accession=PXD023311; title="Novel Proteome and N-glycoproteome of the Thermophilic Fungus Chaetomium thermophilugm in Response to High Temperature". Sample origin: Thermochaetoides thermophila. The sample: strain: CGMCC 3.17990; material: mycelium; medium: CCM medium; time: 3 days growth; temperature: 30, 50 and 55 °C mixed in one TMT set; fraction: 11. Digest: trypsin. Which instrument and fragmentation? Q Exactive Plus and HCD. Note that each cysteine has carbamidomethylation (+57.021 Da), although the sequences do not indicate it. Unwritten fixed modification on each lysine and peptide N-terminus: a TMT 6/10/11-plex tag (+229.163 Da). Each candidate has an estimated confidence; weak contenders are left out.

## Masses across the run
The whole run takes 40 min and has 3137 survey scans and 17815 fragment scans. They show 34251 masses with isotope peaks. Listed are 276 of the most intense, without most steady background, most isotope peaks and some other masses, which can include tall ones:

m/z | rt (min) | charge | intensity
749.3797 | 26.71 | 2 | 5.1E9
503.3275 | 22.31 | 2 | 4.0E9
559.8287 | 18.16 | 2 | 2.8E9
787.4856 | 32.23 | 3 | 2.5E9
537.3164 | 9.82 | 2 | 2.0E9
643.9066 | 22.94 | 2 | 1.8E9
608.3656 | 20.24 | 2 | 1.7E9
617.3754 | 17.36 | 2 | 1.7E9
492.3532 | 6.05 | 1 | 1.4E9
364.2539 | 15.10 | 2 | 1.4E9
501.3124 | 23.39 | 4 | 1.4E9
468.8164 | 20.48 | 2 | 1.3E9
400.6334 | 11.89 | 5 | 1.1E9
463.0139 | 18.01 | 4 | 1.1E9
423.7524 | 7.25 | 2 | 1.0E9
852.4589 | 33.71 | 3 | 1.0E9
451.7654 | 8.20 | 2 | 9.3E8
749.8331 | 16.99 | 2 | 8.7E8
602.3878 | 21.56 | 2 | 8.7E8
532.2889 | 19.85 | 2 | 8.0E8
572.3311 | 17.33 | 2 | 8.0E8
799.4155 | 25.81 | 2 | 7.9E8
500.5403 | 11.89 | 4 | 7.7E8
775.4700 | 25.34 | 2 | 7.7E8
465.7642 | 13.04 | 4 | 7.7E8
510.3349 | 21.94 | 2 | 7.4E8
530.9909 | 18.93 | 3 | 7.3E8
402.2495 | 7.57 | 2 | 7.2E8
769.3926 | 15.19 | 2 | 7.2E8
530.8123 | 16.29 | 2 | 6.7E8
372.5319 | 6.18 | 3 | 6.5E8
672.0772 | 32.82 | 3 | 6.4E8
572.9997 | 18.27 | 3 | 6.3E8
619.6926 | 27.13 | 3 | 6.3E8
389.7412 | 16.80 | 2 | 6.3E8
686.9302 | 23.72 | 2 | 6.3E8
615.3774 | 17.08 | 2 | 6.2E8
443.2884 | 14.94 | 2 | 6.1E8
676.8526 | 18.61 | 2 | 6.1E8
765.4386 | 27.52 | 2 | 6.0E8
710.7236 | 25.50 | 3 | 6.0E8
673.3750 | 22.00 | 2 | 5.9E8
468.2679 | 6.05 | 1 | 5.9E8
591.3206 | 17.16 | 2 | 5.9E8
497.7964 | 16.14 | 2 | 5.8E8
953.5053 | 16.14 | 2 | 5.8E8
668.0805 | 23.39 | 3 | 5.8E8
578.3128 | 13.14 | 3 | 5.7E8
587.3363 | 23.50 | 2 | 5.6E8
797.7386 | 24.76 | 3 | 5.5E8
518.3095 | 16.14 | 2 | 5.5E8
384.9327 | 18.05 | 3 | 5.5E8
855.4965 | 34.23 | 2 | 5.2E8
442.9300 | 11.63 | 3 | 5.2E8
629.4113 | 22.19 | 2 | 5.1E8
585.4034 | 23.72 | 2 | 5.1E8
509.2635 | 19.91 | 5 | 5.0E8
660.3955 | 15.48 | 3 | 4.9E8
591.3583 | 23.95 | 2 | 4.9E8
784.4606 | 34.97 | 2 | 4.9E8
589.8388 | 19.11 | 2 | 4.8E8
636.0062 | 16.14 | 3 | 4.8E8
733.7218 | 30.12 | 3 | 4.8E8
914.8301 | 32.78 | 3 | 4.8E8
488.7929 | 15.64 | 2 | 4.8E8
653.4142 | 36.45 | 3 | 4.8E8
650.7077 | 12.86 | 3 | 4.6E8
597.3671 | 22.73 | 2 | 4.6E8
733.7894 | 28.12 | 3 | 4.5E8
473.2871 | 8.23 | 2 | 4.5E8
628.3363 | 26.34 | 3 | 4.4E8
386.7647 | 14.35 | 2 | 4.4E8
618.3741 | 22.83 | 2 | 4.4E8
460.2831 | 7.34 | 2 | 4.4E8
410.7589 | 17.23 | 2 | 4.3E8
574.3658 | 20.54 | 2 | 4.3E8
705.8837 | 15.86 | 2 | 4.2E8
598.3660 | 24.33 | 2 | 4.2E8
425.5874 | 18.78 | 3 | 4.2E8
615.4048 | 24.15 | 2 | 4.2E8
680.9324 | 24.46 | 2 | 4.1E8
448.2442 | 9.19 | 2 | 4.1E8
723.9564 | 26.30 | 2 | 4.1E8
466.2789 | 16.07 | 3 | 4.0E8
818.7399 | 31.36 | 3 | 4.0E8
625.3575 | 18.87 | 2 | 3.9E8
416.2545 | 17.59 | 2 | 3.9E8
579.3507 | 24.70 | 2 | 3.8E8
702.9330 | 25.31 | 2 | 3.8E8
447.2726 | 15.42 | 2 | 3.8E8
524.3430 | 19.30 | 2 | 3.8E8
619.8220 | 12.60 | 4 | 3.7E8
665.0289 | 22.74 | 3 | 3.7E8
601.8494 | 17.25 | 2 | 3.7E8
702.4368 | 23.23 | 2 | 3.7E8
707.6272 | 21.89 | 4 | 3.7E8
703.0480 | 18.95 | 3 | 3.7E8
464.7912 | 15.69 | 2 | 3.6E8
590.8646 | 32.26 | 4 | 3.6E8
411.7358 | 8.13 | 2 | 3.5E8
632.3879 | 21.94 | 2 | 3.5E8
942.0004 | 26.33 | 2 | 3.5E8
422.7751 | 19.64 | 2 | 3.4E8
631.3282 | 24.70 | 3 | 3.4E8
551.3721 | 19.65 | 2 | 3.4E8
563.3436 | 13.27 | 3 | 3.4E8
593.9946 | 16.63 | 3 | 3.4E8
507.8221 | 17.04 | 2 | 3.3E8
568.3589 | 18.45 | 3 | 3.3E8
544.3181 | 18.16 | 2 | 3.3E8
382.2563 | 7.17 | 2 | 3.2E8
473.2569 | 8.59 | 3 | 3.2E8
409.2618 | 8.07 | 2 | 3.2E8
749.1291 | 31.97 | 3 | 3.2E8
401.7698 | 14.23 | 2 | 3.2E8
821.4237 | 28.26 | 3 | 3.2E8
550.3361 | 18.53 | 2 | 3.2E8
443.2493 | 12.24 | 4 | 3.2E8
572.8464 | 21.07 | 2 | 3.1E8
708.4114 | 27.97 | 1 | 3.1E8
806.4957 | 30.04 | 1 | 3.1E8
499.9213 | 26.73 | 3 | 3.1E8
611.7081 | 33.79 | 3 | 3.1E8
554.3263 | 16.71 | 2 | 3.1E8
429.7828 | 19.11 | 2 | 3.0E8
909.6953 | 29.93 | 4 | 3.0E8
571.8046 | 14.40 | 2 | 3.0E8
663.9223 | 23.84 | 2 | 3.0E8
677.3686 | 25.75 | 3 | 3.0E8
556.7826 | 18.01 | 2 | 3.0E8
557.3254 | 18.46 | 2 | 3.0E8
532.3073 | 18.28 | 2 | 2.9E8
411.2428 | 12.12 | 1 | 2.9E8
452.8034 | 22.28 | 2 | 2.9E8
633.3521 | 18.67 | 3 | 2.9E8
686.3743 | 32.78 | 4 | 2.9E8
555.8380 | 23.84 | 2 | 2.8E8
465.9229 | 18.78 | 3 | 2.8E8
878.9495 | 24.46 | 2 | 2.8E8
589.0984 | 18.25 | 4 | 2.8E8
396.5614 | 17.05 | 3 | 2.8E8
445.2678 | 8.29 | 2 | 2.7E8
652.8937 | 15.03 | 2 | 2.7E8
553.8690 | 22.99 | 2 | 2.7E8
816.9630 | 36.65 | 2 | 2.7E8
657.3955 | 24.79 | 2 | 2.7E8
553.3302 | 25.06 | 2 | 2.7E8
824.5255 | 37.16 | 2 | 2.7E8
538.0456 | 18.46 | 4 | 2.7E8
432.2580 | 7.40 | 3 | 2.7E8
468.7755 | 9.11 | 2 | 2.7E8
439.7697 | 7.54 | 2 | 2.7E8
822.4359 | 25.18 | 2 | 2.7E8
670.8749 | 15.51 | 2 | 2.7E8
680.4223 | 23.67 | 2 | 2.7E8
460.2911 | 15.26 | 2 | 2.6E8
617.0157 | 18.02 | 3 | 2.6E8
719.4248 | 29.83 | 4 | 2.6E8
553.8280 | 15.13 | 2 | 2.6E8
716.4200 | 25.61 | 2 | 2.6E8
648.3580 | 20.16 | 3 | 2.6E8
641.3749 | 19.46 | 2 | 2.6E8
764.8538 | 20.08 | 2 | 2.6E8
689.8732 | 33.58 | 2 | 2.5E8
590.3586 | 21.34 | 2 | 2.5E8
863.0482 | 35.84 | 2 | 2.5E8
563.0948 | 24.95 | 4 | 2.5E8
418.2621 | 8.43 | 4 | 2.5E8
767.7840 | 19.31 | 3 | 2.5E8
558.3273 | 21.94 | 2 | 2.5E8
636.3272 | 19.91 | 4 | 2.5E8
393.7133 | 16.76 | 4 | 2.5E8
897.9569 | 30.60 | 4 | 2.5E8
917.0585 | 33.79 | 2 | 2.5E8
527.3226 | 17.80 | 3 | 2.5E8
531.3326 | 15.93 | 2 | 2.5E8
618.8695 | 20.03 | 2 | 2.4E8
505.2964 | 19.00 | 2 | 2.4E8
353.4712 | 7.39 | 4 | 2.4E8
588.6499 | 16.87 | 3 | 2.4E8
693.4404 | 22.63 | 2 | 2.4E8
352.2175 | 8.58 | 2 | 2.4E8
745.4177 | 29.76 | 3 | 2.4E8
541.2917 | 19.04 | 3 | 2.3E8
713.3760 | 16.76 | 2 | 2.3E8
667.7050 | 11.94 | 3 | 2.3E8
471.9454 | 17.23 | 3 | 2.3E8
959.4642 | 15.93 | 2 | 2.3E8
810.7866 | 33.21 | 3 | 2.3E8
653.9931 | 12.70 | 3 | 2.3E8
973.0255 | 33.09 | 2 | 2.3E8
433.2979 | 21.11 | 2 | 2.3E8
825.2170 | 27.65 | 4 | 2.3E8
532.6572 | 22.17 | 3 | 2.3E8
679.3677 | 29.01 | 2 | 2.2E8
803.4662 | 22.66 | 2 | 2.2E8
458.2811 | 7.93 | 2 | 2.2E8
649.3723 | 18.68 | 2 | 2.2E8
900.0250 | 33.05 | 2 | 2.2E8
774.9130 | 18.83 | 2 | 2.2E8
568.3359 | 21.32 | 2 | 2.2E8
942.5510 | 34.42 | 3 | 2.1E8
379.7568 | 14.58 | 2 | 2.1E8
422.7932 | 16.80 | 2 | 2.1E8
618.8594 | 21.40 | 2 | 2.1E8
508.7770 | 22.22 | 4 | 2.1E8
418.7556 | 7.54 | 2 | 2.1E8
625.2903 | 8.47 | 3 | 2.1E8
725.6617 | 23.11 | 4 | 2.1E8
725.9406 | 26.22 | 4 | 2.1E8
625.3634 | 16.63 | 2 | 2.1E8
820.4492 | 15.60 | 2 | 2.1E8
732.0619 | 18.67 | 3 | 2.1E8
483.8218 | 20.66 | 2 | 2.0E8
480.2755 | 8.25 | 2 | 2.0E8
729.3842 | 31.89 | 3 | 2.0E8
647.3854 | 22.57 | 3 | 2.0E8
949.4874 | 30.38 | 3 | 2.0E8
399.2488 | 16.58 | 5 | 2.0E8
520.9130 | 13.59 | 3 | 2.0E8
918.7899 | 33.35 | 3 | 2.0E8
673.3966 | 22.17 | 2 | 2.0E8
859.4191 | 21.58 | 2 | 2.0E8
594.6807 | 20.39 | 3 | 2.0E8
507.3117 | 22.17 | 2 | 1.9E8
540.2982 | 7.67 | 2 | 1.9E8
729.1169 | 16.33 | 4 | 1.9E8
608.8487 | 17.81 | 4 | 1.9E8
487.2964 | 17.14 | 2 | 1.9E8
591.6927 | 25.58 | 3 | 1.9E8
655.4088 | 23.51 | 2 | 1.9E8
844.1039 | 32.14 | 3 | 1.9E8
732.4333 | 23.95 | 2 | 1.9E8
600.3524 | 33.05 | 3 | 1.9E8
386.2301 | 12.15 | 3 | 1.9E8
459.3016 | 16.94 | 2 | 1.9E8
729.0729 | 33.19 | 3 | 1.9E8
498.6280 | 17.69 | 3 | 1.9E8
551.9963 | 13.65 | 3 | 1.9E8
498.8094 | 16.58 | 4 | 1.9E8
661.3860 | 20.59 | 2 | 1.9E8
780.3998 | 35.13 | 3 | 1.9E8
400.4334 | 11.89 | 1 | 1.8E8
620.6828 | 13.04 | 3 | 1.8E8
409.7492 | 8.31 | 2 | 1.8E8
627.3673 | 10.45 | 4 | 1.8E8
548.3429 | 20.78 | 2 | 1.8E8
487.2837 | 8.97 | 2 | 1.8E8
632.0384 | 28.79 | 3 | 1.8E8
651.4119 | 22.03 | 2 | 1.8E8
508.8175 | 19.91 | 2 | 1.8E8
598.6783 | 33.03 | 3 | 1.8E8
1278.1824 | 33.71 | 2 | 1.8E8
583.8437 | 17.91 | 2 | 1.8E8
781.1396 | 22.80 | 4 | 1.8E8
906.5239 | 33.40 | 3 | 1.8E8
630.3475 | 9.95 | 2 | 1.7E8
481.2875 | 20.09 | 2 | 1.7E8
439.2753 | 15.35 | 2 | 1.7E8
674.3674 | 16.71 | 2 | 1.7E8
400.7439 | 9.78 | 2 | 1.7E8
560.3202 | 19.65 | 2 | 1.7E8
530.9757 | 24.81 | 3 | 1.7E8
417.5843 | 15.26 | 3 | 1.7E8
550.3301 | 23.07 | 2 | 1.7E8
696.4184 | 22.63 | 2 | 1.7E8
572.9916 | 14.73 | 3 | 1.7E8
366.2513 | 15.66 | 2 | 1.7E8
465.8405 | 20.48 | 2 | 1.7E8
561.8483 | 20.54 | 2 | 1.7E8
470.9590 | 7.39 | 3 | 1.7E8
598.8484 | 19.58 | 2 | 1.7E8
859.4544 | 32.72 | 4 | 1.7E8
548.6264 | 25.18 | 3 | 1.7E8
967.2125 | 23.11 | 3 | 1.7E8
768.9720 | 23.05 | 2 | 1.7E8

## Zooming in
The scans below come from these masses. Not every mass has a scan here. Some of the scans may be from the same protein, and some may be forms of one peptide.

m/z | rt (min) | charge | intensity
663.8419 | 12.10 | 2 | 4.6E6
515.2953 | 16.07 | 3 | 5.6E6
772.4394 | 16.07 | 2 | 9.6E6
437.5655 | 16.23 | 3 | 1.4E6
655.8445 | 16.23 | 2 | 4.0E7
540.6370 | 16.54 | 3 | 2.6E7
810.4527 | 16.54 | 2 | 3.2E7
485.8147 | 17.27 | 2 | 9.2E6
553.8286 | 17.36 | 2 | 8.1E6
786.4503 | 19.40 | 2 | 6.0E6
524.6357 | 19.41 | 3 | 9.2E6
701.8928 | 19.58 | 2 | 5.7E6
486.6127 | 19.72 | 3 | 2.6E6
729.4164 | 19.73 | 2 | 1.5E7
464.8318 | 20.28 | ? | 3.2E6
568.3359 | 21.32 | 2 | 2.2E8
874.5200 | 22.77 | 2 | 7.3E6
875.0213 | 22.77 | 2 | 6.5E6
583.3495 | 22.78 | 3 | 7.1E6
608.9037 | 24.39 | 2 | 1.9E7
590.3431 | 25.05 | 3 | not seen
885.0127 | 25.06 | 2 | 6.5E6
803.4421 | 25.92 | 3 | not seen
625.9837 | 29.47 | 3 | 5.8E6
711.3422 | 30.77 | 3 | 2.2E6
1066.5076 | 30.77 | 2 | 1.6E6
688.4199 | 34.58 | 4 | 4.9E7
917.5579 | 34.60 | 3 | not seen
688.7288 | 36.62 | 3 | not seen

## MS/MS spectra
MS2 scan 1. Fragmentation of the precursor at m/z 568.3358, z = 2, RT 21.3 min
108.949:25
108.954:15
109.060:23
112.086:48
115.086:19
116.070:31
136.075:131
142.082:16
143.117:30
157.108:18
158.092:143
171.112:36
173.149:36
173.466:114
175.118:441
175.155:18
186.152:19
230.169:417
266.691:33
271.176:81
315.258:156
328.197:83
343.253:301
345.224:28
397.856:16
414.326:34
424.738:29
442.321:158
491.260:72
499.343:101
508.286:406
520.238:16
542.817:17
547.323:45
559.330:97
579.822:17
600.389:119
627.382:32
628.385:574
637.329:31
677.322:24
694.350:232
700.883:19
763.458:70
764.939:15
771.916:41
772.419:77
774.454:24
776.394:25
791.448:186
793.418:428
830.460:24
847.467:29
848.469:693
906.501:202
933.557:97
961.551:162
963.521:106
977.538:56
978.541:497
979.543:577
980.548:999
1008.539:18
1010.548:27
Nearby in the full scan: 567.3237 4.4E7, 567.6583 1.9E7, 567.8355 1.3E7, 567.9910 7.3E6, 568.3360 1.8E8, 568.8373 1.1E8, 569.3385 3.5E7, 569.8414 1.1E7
Candidates:
* LVGEYGLR (prob. 99%)
Identified fragments:
ion	m/z
b6	848.469
b4	628.385
y1	175.118
y7	793.418
intact tag	230.169
y4	508.286
b1	343.253
y6	694.350
b5	791.448
b7	961.551
b2	442.321
a1	315.258
y1-NH3	158.092
imm(Y)	136.075
a4	600.389
b3	499.343
precursor-H2O(2+)	559.330
a7	933.557
y3-NH3	328.197
y2-NH3	271.176
y4-NH3	491.260
a5	763.458
imm(R-NH3)	112.086
GL internal	171.112
a2	414.326
y5	637.329
GL-CO internal	143.117
y3	345.224
y7-NH3	776.394
b6-H2O	830.460
y6-NH3	677.322
y1-H2O	157.108

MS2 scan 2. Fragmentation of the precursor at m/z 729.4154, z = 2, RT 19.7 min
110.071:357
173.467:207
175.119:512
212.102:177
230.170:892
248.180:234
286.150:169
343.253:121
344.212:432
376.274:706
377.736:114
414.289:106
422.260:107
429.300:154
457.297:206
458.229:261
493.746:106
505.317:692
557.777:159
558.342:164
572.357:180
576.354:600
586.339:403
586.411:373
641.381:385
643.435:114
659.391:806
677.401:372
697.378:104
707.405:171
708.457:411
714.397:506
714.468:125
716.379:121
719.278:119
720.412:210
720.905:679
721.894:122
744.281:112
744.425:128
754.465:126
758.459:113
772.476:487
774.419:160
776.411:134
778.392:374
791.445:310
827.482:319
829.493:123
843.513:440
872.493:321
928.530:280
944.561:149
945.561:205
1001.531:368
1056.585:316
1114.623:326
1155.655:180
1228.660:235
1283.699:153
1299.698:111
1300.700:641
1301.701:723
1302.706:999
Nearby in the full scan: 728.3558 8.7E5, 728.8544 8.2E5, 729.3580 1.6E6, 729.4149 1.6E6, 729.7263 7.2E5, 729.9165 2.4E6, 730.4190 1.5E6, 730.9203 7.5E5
Candidates:
* NLEQLTQVQR (prob. 99%)
Identified fragments:
ion	m/z
intact tag	230.170
precursor-NH3(2+)	720.905
y1	175.119
b4	714.397
b1	344.212
b3	586.339
y8	1001.531
y9	1114.623
y7	872.493
b5	827.482
b7	1056.585
b6	928.530
precursor-H2O(2+)	720.412
b2	457.297
b8	1155.655
y2-NH3	286.150
a3	558.342
a2	429.300

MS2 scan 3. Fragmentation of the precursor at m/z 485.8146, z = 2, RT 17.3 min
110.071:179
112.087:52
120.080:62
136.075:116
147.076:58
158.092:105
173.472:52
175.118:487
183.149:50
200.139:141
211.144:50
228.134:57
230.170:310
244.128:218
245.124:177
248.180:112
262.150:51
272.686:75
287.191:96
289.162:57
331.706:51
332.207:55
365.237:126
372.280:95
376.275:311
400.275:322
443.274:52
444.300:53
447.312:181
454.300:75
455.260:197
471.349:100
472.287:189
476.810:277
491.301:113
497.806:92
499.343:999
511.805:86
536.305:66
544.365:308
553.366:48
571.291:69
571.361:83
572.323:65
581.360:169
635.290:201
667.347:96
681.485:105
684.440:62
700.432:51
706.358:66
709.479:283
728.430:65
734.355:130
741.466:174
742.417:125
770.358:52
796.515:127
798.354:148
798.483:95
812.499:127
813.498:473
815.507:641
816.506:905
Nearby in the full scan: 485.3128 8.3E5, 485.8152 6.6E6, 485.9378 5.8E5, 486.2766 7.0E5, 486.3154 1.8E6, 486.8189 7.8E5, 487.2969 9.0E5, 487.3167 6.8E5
Candidates:
* GIVPLSR (prob. 95%)
Identified fragments:
ion	m/z
b3	499.343
y1	175.118
b2	400.275
intact tag	230.170
b5	709.479
precursor-H2O(2+)	476.810
y4-NH3	455.260
y4	472.287
y2-NH3	245.124
b6	796.515
y1-NH3	158.092
a5	681.485
a3	471.349
b1	287.191
a2	372.280
y5	571.361
y6	684.440
y4-NH3(2+)	228.134
imm(R-NH3)	112.087
y2	262.150

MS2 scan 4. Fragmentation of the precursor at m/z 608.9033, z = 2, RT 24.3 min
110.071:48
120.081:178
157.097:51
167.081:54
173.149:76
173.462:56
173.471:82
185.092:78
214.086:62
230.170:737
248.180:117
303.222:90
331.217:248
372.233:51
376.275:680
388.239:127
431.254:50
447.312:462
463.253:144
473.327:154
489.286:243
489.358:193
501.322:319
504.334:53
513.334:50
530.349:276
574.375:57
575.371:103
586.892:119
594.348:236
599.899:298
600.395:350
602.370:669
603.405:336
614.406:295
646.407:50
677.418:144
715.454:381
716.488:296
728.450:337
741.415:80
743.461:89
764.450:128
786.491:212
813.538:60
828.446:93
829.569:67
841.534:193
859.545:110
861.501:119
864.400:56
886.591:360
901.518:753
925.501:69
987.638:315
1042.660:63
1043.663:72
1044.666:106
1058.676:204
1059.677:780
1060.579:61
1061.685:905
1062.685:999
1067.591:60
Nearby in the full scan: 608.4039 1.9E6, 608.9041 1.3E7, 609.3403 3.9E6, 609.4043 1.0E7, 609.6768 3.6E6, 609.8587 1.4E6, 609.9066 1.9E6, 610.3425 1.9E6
Candidates:
* TGLLNLK (prob. 99%)
Identified fragments:
ion	m/z
intact tag	230.170
y1	376.275
y6	886.591
precursor-NH3(2+)	600.395
b5	728.450
y3	603.405
b3	501.322
precursor-H2O(2+)	599.899
y4	716.488
b4	614.406
b1	331.217
y2	489.358
b6	841.534
a3	473.327
b2	388.239
a1	303.222
y5	829.569
a6	813.538

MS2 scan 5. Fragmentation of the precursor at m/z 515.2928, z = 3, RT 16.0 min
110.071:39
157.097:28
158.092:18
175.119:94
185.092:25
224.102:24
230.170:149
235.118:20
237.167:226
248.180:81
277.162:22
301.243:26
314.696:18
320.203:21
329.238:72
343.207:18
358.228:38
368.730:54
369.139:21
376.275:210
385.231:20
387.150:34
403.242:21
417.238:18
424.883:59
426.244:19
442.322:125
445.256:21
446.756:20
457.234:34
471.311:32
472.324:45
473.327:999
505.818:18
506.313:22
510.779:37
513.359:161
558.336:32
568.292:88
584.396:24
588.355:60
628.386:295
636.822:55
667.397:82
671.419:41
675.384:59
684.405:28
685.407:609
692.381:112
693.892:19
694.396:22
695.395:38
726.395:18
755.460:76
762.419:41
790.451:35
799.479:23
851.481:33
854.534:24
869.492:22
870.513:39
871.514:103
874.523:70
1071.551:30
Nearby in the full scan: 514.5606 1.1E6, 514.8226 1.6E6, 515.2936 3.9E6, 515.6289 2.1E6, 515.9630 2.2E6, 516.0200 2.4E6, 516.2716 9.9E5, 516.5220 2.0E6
Candidates:
* VLADGPSSDPK (prob. 99%)
Identified fragments:
ion	m/z
y2	473.327
b5	685.407
b4	628.386
y2(2+)	237.167
y1	376.275
b3	513.359
intact tag	230.170
b2	442.322
b5-H2O	667.397
b1	329.238
y3	588.355
y4	675.384
y5	762.419
PSSD internal	387.150
b7-H2O	851.481
b9	1071.551
PS-CO internal	157.097
a1	301.243
PS internal	185.092
b7	869.492
Further peaks fit a co-eluting peptide: QLLGGGVR (2+), giving y1 175.119, b2 471.311, y6 558.336, b3 584.396, y7 671.419, b6 755.460, b7 854.534

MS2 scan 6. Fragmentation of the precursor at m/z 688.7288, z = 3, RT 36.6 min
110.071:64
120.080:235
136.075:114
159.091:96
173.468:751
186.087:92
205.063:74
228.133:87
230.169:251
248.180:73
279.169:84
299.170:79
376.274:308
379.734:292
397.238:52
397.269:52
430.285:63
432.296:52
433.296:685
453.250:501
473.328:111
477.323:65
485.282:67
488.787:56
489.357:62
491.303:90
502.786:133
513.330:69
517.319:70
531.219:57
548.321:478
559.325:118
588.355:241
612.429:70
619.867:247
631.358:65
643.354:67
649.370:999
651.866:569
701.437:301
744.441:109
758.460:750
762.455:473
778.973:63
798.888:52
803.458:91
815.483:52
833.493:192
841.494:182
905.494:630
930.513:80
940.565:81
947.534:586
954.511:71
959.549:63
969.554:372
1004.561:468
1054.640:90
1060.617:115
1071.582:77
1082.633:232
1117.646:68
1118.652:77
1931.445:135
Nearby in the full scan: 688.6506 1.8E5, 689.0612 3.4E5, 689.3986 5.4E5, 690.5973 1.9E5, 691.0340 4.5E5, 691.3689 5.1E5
Candidates:
* SLSALGM[+15.9949]VINALTDGK (prob. 99%)
Identified fragments:
ion	m/z
y4	649.370
b6	758.460
y2	433.296
b7	905.494
y7	947.534
y3	548.321
y5	762.455
b8	1004.561
y1	376.274
b5	701.437
intact tag	230.169
b4	588.355
y6	833.493
b7-CH4SO	841.494
y8	1060.617
y5-H2O	744.441
NA internal	186.087
IN internal	228.133
b8-CH4SO	940.565
y7-NH3	930.513
INA internal	299.170
b9 M+1	1118.652
GM[+15.9949] internal	205.063
b3	517.319
b9	1117.646
y4-H2O	631.358
b2	430.285
y6-H2O	815.483

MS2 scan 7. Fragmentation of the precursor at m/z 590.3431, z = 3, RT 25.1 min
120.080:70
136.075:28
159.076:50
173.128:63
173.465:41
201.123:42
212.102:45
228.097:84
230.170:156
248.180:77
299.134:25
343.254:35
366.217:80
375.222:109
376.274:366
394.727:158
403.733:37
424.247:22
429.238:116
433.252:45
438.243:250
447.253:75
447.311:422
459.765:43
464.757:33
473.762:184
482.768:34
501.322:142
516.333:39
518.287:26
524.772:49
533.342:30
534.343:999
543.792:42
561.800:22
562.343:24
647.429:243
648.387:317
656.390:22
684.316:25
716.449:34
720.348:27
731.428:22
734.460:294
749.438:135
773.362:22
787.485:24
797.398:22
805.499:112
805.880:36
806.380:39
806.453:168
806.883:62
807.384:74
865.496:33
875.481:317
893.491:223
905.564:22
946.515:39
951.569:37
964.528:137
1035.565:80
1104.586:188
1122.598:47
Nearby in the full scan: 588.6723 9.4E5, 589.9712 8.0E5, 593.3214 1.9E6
Candidates:
* ISAFTGSAASLSAK (prob. 99%)
Identified fragments:
ion	m/z
y3	534.343
y2	447.311
y1	376.274
b7-H2O	875.481
b4	648.387
y5	734.460
y4	647.429
b7	893.491
b10-H2O	1104.586
b6	806.453
intact tag	230.170
b3	501.322
b8	964.528
b5	749.438
y6	805.499
b9	1035.565
y12(3+)	447.253
imm(F)	120.080
SL-CO internal	173.128
SA internal	159.076
b10	1122.598
SL internal	201.123
b8-H2O	946.515
y3-H2O	516.333
b1	343.254
y5-H2O	716.449
a7	865.496
y6-H2O	787.485
b5-H2O	731.428

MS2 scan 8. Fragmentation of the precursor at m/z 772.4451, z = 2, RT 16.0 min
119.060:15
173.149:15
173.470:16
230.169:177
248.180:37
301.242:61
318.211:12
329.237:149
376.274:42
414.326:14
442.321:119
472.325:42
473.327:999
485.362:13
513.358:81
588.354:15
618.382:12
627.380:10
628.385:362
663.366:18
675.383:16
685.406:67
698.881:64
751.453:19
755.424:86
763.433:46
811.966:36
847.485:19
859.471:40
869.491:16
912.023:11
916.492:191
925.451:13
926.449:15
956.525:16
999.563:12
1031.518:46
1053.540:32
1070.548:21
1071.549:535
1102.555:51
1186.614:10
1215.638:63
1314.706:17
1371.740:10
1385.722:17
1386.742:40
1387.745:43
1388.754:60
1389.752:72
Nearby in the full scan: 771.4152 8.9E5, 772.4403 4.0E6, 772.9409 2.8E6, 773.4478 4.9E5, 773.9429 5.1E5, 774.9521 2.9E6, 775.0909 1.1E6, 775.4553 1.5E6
Same neutral mass as scan 5, in a different charge state and at about the same time. Shared peaks include scan 5's b4, b5, b7, b9, y1, y2, y3 and y4.
Candidates:
* VLADGPSSDPK (prob. 90%)
Identified fragments:
ion	m/z
y2	473.327
b9	1071.549
b4	628.385
y7	916.492
intact tag	230.169
b1	329.237
b2	442.321
b3	513.358
b5	685.406
y10	1215.638
a1	301.242
y9	1102.555
y8	1031.518
precursor-H2O(2+)	763.433
y1	376.274
y6	859.471
b9-H2O	1053.540
b8	956.525
b7	869.491
y4	675.383
y3	588.354
a2	414.326
a3	485.362

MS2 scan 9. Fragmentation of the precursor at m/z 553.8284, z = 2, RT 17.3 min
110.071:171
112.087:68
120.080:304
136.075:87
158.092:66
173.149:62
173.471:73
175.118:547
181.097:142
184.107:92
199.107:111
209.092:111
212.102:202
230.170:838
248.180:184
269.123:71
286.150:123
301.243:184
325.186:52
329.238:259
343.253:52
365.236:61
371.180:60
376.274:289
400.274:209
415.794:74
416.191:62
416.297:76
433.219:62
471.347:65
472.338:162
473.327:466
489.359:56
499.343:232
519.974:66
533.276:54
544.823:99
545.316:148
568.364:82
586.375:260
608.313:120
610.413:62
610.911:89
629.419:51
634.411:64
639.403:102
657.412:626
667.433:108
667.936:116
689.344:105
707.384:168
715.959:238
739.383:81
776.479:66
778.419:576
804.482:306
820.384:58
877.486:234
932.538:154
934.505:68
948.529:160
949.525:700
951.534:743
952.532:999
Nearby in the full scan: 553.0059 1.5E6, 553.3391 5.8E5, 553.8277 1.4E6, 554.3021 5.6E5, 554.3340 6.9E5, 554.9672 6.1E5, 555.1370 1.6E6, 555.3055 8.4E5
Candidates:
* VAVSAFQR (prob. 99%)
Identified fragments:
ion	m/z
intact tag	230.170
b5	657.412
y7	778.419
y1	175.118
b6	804.482
imm(F)	120.080
b4	586.375
b1	329.238
b3	499.343
b2	400.274
a1	301.243
y6	707.384
b7	932.538
precursor-NH3(2+)	545.316
y2-NH3	286.150
y5	608.313
b5-H2O	639.403
precursor-H2O(2+)	544.823
b4-H2O	568.364
imm(R-NH3)	112.087
y1-NH3	158.092
a3	471.347
y3-NH3	433.219
a5	629.419

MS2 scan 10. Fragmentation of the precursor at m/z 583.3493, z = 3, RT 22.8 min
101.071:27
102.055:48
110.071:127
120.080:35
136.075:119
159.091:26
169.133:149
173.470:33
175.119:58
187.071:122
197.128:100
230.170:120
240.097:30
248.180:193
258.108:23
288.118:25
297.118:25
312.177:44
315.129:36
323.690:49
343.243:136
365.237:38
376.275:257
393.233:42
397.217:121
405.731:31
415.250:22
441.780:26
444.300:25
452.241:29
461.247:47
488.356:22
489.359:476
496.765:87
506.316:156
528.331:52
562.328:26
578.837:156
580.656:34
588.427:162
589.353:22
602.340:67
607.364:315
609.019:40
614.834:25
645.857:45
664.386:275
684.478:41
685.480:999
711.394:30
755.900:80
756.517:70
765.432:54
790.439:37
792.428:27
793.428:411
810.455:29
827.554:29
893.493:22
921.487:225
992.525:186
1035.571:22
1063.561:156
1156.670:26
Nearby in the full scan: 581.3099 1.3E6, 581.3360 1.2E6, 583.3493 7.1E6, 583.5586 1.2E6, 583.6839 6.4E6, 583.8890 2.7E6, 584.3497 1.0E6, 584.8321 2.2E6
Candidates:
* YLTGEQAAPVLK (prob. 99%)
Identified fragments:
ion	m/z
y4	685.480
y2	489.359
b5	793.428
b3	607.364
b4	664.386
y1	376.275
b6	921.487
b7	992.525
y3	588.427
b2	506.316
b8	1063.561
PV-CO internal	169.133
y4(2+)	343.243
GE internal	187.071
intact tag	230.170
imm(Y)	136.075
PV internal	197.128
y5	756.517
a5	765.432
imm(E)	102.055
b1	393.233
a1	365.237
GEQ internal	315.129
EQ-H2O internal	240.097
y6	827.554
imm(Q)	101.071
TGE internal	288.118
GEQ-H2O internal	297.118
EQ internal	258.108
a6	893.493
b3-H2O	589.353
a8	1035.571

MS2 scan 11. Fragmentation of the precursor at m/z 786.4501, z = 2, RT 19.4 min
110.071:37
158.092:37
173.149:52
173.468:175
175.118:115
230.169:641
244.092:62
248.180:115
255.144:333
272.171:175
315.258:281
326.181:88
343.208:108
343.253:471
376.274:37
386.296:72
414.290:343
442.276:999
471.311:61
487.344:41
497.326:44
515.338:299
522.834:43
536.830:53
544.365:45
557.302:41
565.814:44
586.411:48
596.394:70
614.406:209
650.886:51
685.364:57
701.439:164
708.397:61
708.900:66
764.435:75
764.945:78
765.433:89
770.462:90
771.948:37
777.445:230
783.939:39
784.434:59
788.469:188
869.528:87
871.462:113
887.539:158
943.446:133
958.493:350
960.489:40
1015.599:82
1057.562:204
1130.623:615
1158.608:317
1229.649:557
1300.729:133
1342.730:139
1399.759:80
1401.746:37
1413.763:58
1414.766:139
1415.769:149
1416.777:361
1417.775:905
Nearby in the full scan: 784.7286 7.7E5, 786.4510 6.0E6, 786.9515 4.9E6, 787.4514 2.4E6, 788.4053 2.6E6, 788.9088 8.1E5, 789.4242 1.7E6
Candidates:
* LATVSSVQDVAPR (prob. 99%)
Identified fragments:
ion	m/z
y4	442.276
intact tag	230.169
b9	1130.623
y12	1229.649
b1	343.253
y9	958.493
b2	414.290
y2-NH3	255.144
y11	1158.608
b3	515.338
a1	315.258
precursor-H2O(2+)	777.445
b4	614.406
y10	1057.562
b6	788.469
y2	272.171
b5	701.439
b7	887.539
b11	1300.729
y1	175.118
y8	871.462
y3	343.208
b6-H2O	770.462
y3-NH3	326.181
b7-H2O	869.528
b8	1015.599
a2	386.296
b4-H2O	596.394
QD internal	244.092
y7	784.434
y6	685.364
a4	586.411
b3-H2O	497.326
y5	557.302
a3	487.344
y1-NH3	158.092

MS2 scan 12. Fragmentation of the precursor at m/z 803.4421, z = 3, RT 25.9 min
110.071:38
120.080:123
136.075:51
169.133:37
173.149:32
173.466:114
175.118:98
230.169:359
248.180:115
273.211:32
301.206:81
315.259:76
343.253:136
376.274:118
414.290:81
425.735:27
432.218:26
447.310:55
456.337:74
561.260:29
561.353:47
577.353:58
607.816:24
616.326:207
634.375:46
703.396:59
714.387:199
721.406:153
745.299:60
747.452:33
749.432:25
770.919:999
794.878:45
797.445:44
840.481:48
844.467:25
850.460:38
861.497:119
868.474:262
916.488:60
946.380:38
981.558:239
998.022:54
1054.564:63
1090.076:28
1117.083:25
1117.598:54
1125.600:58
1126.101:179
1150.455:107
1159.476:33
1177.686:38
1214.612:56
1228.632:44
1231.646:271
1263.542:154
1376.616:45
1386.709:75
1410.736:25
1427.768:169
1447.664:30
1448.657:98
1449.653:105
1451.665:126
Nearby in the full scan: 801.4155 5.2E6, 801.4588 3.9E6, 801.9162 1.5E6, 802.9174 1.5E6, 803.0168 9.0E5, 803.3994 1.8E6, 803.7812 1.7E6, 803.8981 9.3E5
Candidates:
* ALYGSFLPVPSKEEQER (prob. 99%)
Identified fragments:
ion	m/z
intact tag	230.169
y8	1231.646
b6	868.474
b7	981.558
y8(2+)	616.326
y10(2+)	714.387
y10	1427.768
b5	721.406
imm(F)	120.080
y1	175.118
b1	301.206
b2	414.290
y16(2+)	1054.564
y14(2+)	916.488
b5-H2O	703.396
b3	577.353
y8-NH3	1214.612
b16(2+)	1117.598
y15(2+)	998.022
imm(Y)	136.075
a6	840.481
b4	634.375
precursor-H2O(3+)	797.445
b6-H2O	850.460
b9	1177.686
a1	273.211
y4	561.260
y3	432.218
y10-NH3	1410.736
y12(2+)	844.467
y8-NH3(2+)	607.816

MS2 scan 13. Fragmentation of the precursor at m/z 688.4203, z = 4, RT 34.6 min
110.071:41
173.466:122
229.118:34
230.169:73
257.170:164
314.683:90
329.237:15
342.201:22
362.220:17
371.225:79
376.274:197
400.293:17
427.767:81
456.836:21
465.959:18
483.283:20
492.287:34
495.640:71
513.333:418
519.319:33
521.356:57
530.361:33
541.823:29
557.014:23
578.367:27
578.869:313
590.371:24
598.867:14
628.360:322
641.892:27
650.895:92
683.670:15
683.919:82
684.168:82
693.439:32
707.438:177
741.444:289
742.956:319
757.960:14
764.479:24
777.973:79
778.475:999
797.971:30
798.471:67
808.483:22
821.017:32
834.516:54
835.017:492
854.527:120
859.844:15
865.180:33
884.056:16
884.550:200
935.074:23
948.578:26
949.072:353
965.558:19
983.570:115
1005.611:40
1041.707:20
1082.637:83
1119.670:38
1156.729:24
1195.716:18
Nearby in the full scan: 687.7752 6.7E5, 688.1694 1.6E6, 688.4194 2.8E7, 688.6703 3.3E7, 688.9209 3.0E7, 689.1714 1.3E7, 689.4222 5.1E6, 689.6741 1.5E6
Candidates:
* VLKLEN[+0.9840]GSLAAIVEIIDHK (prob. 99%)
Identified fragments:
ion	m/z
b11(2+)	778.475
b12(2+)	835.017
y2	513.333
b14(2+)	949.072
y3	628.360
b10(2+)	742.956
b6(2+)	578.869
y4	741.444
b13(2+)	884.550
y1	376.274
b9(2+)	707.438
y2(2+)	257.170
y5	854.527
y6	983.570
b8(2+)	650.895
y3(2+)	314.683
y7	1082.637
precursor-H2O(4+)	683.919
precursor-NH3(4+)	684.168
y5(2+)	427.767
y4(2+)	371.225
intact tag	230.169
b5(2+)	521.356
imm(H)	110.071
b15(2+)	1005.611
b17(2+)	1119.670
VE internal	229.118
y6(2+)	492.287
y13(2+)	797.971
y7(2+)	541.823
b8-H2O(2+)	641.892
b6	1156.729
IVE internal	342.201
b4(2+)	456.836
b5	1041.707
y6-H2O(2+)	483.283
y6-H2O	965.558
y8	1195.716
y4-H2O(2+)	362.220
b3(2+)	400.293
b1	329.237
b7-NH3(2+)	598.867

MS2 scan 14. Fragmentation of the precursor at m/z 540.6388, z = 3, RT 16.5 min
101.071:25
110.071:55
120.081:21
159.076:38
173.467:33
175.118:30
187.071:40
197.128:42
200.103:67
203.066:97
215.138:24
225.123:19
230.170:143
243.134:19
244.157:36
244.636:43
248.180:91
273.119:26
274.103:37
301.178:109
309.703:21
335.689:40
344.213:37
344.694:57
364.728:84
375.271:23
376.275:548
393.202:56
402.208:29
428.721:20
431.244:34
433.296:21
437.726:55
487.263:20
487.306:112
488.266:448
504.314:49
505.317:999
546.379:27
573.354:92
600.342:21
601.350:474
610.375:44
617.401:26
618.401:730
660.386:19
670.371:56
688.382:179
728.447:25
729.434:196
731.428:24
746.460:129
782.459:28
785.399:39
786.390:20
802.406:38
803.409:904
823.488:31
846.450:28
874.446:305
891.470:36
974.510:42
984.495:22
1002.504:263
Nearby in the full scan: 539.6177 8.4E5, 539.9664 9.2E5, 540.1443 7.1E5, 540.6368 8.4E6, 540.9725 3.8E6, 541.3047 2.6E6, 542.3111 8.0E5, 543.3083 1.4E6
Candidates:
* NSGLSDAQLEK (prob. 99%)
Identified fragments:
ion	m/z
y2	505.317
b6	803.409
y3	618.401
y1	376.275
b4	601.350
b3	488.266
b7	874.446
b8	1002.504
y4-NH3	729.434
b5	688.382
intact tag	230.170
y4	746.460
y2-H2O	487.306
SD internal	203.066
a4	573.354
y4-H2O(2+)	364.728
AQ internal	200.103
b5-H2O	670.371
a8	974.510
DA internal	187.071
b6-H2O	785.399
DA-CO internal	159.076
b1	344.213
SDA internal	274.103
y2-H2O(2+)	244.157
b2	431.244
a7	846.450
y4-H2O	728.447
imm(Q)	101.071
LE-CO internal	215.138
b8-H2O	984.495
y3(2+)	309.703
a5	660.386
LE-H2O internal	225.123
LE internal	243.134

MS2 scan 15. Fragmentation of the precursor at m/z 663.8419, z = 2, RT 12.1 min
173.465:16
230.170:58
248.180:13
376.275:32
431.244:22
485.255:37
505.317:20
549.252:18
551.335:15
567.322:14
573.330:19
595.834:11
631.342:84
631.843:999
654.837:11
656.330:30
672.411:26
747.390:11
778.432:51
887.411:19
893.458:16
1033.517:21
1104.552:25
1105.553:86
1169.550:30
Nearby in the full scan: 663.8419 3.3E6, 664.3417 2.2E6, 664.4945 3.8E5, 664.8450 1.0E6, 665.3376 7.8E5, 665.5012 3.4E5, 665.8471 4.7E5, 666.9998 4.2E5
Candidates:
* GM[+15.9949]DCIEK (prob. 90%)
Identified fragments:
ion	m/z
precursor-CH4SO(2+)	631.843
intact tag	230.170
y4	778.432
b3-CH4SO	485.255
y1	376.275
y2	505.317
b6-CH4SO	887.411
b3	549.252
y5	893.458
precursor-H2O(2+)	654.837

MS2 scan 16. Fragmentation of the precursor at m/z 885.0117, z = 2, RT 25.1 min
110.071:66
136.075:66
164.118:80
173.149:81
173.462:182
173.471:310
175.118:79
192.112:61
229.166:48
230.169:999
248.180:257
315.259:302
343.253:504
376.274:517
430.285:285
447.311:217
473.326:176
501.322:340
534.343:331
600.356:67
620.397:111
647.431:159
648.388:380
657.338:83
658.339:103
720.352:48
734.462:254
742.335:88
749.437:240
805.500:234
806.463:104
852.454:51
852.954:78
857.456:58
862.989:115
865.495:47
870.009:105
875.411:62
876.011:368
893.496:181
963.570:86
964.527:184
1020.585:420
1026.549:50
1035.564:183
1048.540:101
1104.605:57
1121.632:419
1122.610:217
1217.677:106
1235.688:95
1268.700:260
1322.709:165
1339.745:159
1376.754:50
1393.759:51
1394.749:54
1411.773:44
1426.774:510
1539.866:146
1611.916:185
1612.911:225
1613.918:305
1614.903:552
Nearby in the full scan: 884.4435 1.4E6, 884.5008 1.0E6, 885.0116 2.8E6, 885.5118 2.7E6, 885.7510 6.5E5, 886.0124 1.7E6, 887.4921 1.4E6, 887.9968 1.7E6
Same neutral mass as scan 7, in a different charge state and at about the same time. Shared peaks include that scan's b9, b10, y1, y2, y3, y4, y5 and y6.
Candidates:
* ISAFTGSAASLSAK (prob. 99%)
Identified fragments:
ion	m/z
intact tag	230.169
y1	376.274
y13	1426.774
b1	343.253
y9	1020.585
y10	1121.632
b4	648.388
precursor-H2O(2+)	876.011
b3	501.322
y3	534.343
a1	315.259
b2	430.285
y11	1268.700
y5	734.462
b5	749.437
y6	805.500
b10	1122.610
y2	447.311
b8	964.527
b9	1035.564
b7	893.496
a3	473.326
b12	1322.709
y4	647.431
y12	1339.745
a4	620.397
b11-H2O	1217.677
b6	806.463
b11	1235.688
y8	963.570
b13	1393.759
a7	865.495

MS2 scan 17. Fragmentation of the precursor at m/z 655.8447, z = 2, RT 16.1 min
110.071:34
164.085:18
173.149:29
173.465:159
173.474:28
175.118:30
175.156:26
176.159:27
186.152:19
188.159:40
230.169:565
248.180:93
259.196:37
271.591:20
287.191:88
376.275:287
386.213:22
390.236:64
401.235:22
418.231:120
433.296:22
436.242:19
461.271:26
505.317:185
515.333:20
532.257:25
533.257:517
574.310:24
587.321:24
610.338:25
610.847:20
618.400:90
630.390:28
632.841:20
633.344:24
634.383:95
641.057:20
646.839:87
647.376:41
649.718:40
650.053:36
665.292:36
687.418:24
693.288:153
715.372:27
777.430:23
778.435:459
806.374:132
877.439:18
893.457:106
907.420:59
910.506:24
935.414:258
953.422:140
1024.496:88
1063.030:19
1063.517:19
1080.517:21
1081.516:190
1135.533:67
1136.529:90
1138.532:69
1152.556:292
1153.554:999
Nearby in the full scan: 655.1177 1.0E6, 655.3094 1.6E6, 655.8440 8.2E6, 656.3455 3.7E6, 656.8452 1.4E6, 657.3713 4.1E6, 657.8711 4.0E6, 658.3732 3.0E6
Against scan 15, the neutral mass is about 15.99 Da lighter. Shared peaks include scan 15's y1, y2, y4 and y5. Shifted by that mass: scan 15's b3 to 533.257.
Candidates:
* GMDCIEK (prob. 99%)
Identified fragments:
ion	m/z
intact tag	230.169
b3	533.257
y4	778.435
y1	376.275
b6	935.414
y2	505.317
b4	693.288
b5	806.374
b2	418.231
y5	893.457
y3	618.400
b1	287.191
y6	1024.496
precursor-H2O(2+)	646.839
a2	390.236
a6	907.420
a1	259.196
a4	665.292

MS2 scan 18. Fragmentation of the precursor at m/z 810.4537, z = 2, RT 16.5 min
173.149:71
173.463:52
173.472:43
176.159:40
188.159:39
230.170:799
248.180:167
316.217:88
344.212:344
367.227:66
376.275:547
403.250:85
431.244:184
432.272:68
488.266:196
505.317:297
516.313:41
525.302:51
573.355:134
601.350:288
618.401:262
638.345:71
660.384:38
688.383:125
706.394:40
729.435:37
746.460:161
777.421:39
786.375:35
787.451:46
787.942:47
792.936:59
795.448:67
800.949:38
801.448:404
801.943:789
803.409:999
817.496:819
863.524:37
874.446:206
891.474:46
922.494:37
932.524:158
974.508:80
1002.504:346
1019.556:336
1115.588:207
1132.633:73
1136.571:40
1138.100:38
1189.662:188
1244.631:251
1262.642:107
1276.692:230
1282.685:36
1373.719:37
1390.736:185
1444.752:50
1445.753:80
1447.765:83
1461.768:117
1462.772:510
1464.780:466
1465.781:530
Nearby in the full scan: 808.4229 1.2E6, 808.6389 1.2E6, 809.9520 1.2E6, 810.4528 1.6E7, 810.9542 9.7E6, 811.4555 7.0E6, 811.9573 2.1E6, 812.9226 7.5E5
The same neutral mass as scan 14, at another charge and at about the same time. Recurring here: that scan's b5, b6, b7, b8, y1, y2, y3 and y4.
Candidates:
* NSGLSDAQLEK (prob. 99%)
Identified fragments:
ion	m/z
b6	803.409
y5	817.496
intact tag	230.170
precursor-NH3(2+)	801.943
y1	376.275
precursor-H2O(2+)	801.448
b8	1002.504
b1	344.212
y7	1019.556
y2	505.317
b4	601.350
y3	618.401
b10	1244.631
y10	1276.692
b9	1115.588
b7	874.446
b3	488.266
y9	1189.662
b2	431.244
y4	746.460
y6	932.524
a4	573.355
b5	688.383
a1	316.217
a2	403.250
a8	974.508
y8	1132.633
a5	660.384
y4-NH3	729.435
b6-NH3	786.375

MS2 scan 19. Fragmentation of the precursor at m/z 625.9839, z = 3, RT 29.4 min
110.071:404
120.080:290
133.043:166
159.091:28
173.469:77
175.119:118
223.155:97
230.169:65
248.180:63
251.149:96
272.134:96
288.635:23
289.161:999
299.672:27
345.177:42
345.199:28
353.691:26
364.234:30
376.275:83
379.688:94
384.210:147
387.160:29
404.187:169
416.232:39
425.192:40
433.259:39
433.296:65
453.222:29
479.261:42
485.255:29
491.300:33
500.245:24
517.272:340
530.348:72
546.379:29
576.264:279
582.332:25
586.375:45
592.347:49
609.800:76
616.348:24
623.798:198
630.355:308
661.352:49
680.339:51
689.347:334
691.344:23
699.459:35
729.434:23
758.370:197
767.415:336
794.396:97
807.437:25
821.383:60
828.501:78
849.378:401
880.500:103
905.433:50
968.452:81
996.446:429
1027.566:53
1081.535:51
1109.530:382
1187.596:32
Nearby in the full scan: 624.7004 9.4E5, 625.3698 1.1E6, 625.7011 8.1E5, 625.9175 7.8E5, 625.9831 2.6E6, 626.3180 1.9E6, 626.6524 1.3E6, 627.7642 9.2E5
Candidates:
* DACLCFLHILN[+0.9840]NR (prob. 99%)
Identified fragments:
ion	m/z
y2	289.161
b6	996.446
imm(H)	110.071
b5	849.378
b7	1109.530
y4	517.272
y6	767.415
b4	689.347
y5	630.355
imm(F)	120.080
b3	576.264
b8(2+)	623.798
y3	404.187
imm(C(cam))	133.043
y6(2+)	384.210
y1	175.119
y7	880.500
LH-CO internal	223.155
b11(2+)	794.396
y2-NH3	272.134
LH internal	251.149
a6	968.452
intact tag	230.169
a5	821.383
y8	1027.566
b9(2+)	680.339
a7	1081.535
a4	661.352
HILN[+0.9840] internal	479.261
b2	416.232
y9	1187.596
LHI internal	364.234
y3-NH3	387.160
b1	345.199
y4-NH3	500.245

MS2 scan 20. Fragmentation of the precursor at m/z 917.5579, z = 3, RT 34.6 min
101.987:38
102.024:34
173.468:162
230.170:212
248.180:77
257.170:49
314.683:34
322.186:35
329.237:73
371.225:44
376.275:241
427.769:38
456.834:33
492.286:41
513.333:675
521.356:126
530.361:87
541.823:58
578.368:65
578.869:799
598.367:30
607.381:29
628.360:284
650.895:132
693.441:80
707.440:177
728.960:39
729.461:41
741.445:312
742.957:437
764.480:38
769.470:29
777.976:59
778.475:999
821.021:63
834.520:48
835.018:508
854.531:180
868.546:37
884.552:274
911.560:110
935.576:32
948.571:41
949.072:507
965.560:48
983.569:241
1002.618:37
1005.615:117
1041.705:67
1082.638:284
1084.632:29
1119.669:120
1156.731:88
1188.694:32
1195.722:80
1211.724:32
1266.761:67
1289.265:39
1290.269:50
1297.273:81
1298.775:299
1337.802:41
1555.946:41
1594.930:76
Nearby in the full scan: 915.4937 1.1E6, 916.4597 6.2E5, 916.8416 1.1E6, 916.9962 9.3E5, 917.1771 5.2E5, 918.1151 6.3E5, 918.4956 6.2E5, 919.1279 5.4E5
Same neutral mass as scan 13, in a different charge state and at about the same time. Recurring here: that scan's y4(2+), y5, y5(2+), y6, y6(2+), y7, y7(2+) and y8.
Candidates:
* VLKLEN[+0.9840]GSLAAIVEIIDHK (prob. 99%)
Identified fragments:
ion	m/z
b11(2+)	778.475
b6(2+)	578.869
y2	513.333
b12(2+)	835.018
b14(2+)	949.072
b10(2+)	742.957
y4	741.445
y3	628.360
y7	1082.638
b13(2+)	884.552
y6	983.569
y1	376.275
intact tag	230.170
y5	854.531
b9(2+)	707.440
b8(2+)	650.895
b5(2+)	521.356
b17(2+)	1119.669
b15(2+)	1005.615
precursor-H2O(3+)	911.560
b6	1156.731
y8	1195.722
y13	1594.930
b1	329.237
y9	1266.761
b5	1041.705
y7(2+)	541.823
y2(2+)	257.170
y6-H2O	965.560
y4(2+)	371.225
y10	1337.802
b11	1555.946
y6(2+)	492.286
y5(2+)	427.769
y3(2+)	314.683
b4(2+)	456.834
y18(2+)	1211.724
y8(2+)	598.367
b7(2+)	607.381

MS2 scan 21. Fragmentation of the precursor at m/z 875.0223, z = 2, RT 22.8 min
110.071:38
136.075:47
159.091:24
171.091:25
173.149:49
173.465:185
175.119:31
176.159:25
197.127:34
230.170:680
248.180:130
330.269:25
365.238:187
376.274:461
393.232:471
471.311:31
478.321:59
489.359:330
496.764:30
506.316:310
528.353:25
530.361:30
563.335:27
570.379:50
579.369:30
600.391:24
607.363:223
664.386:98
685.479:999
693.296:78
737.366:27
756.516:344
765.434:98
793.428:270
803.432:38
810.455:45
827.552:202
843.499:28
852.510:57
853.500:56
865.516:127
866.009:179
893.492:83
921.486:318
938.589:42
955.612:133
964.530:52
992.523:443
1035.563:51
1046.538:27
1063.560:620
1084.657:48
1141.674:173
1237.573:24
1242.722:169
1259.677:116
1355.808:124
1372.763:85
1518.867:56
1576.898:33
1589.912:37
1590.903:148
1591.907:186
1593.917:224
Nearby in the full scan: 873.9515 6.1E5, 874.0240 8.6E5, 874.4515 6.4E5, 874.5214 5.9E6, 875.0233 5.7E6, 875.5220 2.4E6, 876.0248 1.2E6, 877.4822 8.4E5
Candidates:
* YLTGEQAAPVLK as its M+1 isotope (prob. 99%)
Identified fragments:
ion	m/z
y4	685.479
intact tag	230.170
b8	1063.560
b1	393.232
y1	376.274
b7	992.523
y5	756.516
y2	489.359
b6	921.486
b2	506.316
b5	793.428
b3	607.363
y6	827.552
a1	365.238
precursor-NH3(2+)	866.009
y9	1141.674
y10	1242.722
y7	955.612
precursor-H2O(2+)	865.516
y11	1355.808
b10	1259.677
b4	664.386
a5	765.434
b11	1372.763
a6	893.492
a2	478.321
a7	964.530
a8	1035.563
y8	1084.657
imm(Y)	136.075
y7-NH3	938.589
PV internal	197.127
a3	579.369
b8-NH3	1046.538

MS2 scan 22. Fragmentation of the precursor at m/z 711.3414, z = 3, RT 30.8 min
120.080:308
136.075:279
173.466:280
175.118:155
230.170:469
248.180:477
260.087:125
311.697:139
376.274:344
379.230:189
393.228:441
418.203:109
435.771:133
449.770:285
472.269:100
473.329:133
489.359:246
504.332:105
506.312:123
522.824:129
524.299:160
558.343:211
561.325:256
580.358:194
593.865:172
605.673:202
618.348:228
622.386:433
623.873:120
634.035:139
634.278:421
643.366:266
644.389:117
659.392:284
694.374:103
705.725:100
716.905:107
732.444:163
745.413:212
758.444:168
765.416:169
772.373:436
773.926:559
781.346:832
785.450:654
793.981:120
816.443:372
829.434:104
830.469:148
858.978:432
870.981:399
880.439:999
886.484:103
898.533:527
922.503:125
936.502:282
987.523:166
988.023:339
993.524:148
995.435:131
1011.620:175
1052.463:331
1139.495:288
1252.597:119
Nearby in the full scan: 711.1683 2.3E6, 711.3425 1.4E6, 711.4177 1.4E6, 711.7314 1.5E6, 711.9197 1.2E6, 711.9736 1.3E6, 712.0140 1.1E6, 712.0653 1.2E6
Candidates:
* M[+15.9949]LAGFDLSGDVFSENER (prob. 99%)
Identified fragments:
ion	m/z
b6	880.439
y6	781.346
intact tag	230.170
y5	634.278
b6-CH4SO	816.443
y9	1052.463
imm(F)	120.080
y10	1139.495
b3	561.325
b4	618.348
b5	765.416
y1	175.118
b7	993.524
y8	995.435
SGD internal	260.087
b10	1252.597
y3	418.203

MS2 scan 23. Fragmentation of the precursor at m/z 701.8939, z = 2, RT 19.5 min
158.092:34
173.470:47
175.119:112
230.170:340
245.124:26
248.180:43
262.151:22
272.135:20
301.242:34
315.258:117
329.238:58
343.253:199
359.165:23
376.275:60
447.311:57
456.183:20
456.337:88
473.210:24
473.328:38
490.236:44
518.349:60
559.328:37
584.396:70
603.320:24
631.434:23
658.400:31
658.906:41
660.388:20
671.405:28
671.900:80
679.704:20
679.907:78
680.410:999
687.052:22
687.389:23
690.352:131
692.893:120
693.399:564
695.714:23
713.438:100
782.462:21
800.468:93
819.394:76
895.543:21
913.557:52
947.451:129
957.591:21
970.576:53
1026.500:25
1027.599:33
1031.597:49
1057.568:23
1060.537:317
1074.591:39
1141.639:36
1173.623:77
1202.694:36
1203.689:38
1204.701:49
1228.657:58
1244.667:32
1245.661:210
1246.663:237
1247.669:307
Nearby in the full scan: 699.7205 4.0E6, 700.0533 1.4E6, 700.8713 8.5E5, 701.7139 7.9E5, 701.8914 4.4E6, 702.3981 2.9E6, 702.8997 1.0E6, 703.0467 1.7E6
Candidates:
* ILQESLGGNSR (prob. 99%)
Identified fragments:
ion	m/z
intact tag	230.170
y10	1060.537
b1	343.253
y7	690.352
y9	947.451
precursor-H2O(2+)	692.893
a1	315.258
y1	175.119
b4	713.438
b5	800.468
b2	456.337
y8	819.394
b3	584.396
b7	970.576
b6	913.557
y5	490.236
b9	1141.639
y1-NH3	158.092
b8	1027.599
y2-NH3	245.124
y5-NH3	473.210
y6	603.320
y3-NH3	359.165
y2	262.151
b5-H2O	782.462
b6-H2O	895.543

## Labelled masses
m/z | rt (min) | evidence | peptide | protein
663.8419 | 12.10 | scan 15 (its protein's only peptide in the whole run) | GM[+15.9949]DCIEK | Mitochondrial intermembrane space import and assembly protein 40 (G0SG38) (rests on one peptide)
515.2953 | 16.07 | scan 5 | VLADGPSSDPK | 60S ribosomal protein L14-like protein (G0S1R0)
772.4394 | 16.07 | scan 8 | VLADGPSSDPK | 60S ribosomal protein L14-like protein (G0S1R0)
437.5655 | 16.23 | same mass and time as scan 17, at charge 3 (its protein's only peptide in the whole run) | GMDCIEK | Mitochondrial intermembrane space import and assembly protein 40 (G0SG38) (rests on one peptide)
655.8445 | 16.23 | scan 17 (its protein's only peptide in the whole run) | GMDCIEK | Mitochondrial intermembrane space import and assembly protein 40 (G0SG38) (rests on one peptide)
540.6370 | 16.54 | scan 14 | NSGLSDAQLEK | Endocytosis protein 3 (G0S8K3)
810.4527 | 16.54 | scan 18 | NSGLSDAQLEK | Endocytosis protein 3 (G0S8K3)
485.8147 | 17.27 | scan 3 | GIVPLSR | 60S ribosomal protein L14-like protein (G0S1R0)
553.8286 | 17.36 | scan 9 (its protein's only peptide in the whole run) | VAVSAFQR | Sec39 domain-containing protein (G0SG47) (rests on one peptide)
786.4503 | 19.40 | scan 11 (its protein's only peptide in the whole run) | LATVSSVQDVAPR | FAD/NAD(P)-binding domain-containing protein (G0SBA1) (rests on one peptide)
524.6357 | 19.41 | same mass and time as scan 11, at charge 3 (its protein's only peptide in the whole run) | LATVSSVQDVAPR | FAD/NAD(P)-binding domain-containing protein (G0SBA1) (rests on one peptide)
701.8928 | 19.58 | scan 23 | ILQESLGGNSR | Kinesin-like protein (G0S663)
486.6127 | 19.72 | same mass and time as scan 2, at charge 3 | NLEQLTQVQR | Kinesin-like protein (G0S663)
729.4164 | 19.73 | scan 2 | NLEQLTQVQR | Kinesin-like protein (G0S663)
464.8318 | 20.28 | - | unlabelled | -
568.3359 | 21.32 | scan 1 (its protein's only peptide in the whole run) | LVGEYGLR | 40S ribosomal protein s9-like protein (G0S0Z4) (rests on one peptide)
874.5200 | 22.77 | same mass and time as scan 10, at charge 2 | YLTGEQAAPVLK | Endocytosis protein 3 (G0S8K3)
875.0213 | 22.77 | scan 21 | YLTGEQAAPVLK as its M+1 isotope | Endocytosis protein 3 (G0S8K3)
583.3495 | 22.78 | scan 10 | YLTGEQAAPVLK | Endocytosis protein 3 (G0S8K3)
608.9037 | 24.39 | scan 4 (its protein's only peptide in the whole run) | TGLLNLK | Uncharacterized protein (G0S1V7) (rests on one peptide)
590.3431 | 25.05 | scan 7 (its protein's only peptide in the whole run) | ISAFTGSAASLSAK | Senescence domain-containing protein (G0S883) (rests on one peptide)
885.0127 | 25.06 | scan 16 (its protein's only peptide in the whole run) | ISAFTGSAASLSAK | Senescence domain-containing protein (G0S883) (rests on one peptide)
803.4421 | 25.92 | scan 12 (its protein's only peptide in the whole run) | ALYGSFLPVPSKEEQER | Urease (G0SF25) (rests on one peptide)
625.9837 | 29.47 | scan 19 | DACLCFLHILN[+0.9840]NR | Endocytosis protein 3 (G0S8K3)
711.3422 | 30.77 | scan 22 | M[+15.9949]LAGFDLSGDVFSENER | Kinesin-like protein (G0S663)
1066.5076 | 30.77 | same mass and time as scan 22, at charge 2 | M[+15.9949]LAGFDLSGDVFSENER | Kinesin-like protein (G0S663)
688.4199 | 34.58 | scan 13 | VLKLEN[+0.9840]GSLAAIVEIIDHK | 60S ribosomal protein L14-like protein (G0S1R0)
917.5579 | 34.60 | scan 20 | VLKLEN[+0.9840]GSLAAIVEIIDHK | 60S ribosomal protein L14-like protein (G0S1R0)
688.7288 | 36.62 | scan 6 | SLSALGM[+15.9949]VINALTDGK | Kinesin-like protein (G0S663)

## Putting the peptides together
- Scans 2, 6, 22 and 23: 4 peptides of Kinesin-like protein (CTHT_0034320, G0S663, Chaetomium thermophilum). These scans cover residues 262-277, 291-301, 566-582 and 796-805 of its 939 residues.
- Scans 3, 5, 8, 13 and 20: 3 peptides of 60S ribosomal protein L14-like protein (CTHT_0014490, G0S1R0, Chaetomium thermophilum). These scans cover residues 19-37, 39-49 and 55-61 of its 142 residues.
- Scans 10, 14, 18, 19 and 21: 3 peptides of Endocytosis protein 3 (CTHT_0038390, G0S8K3, Chaetomium thermophilum). These scans cover residues 26-48 and 194-206 of its 400 residues.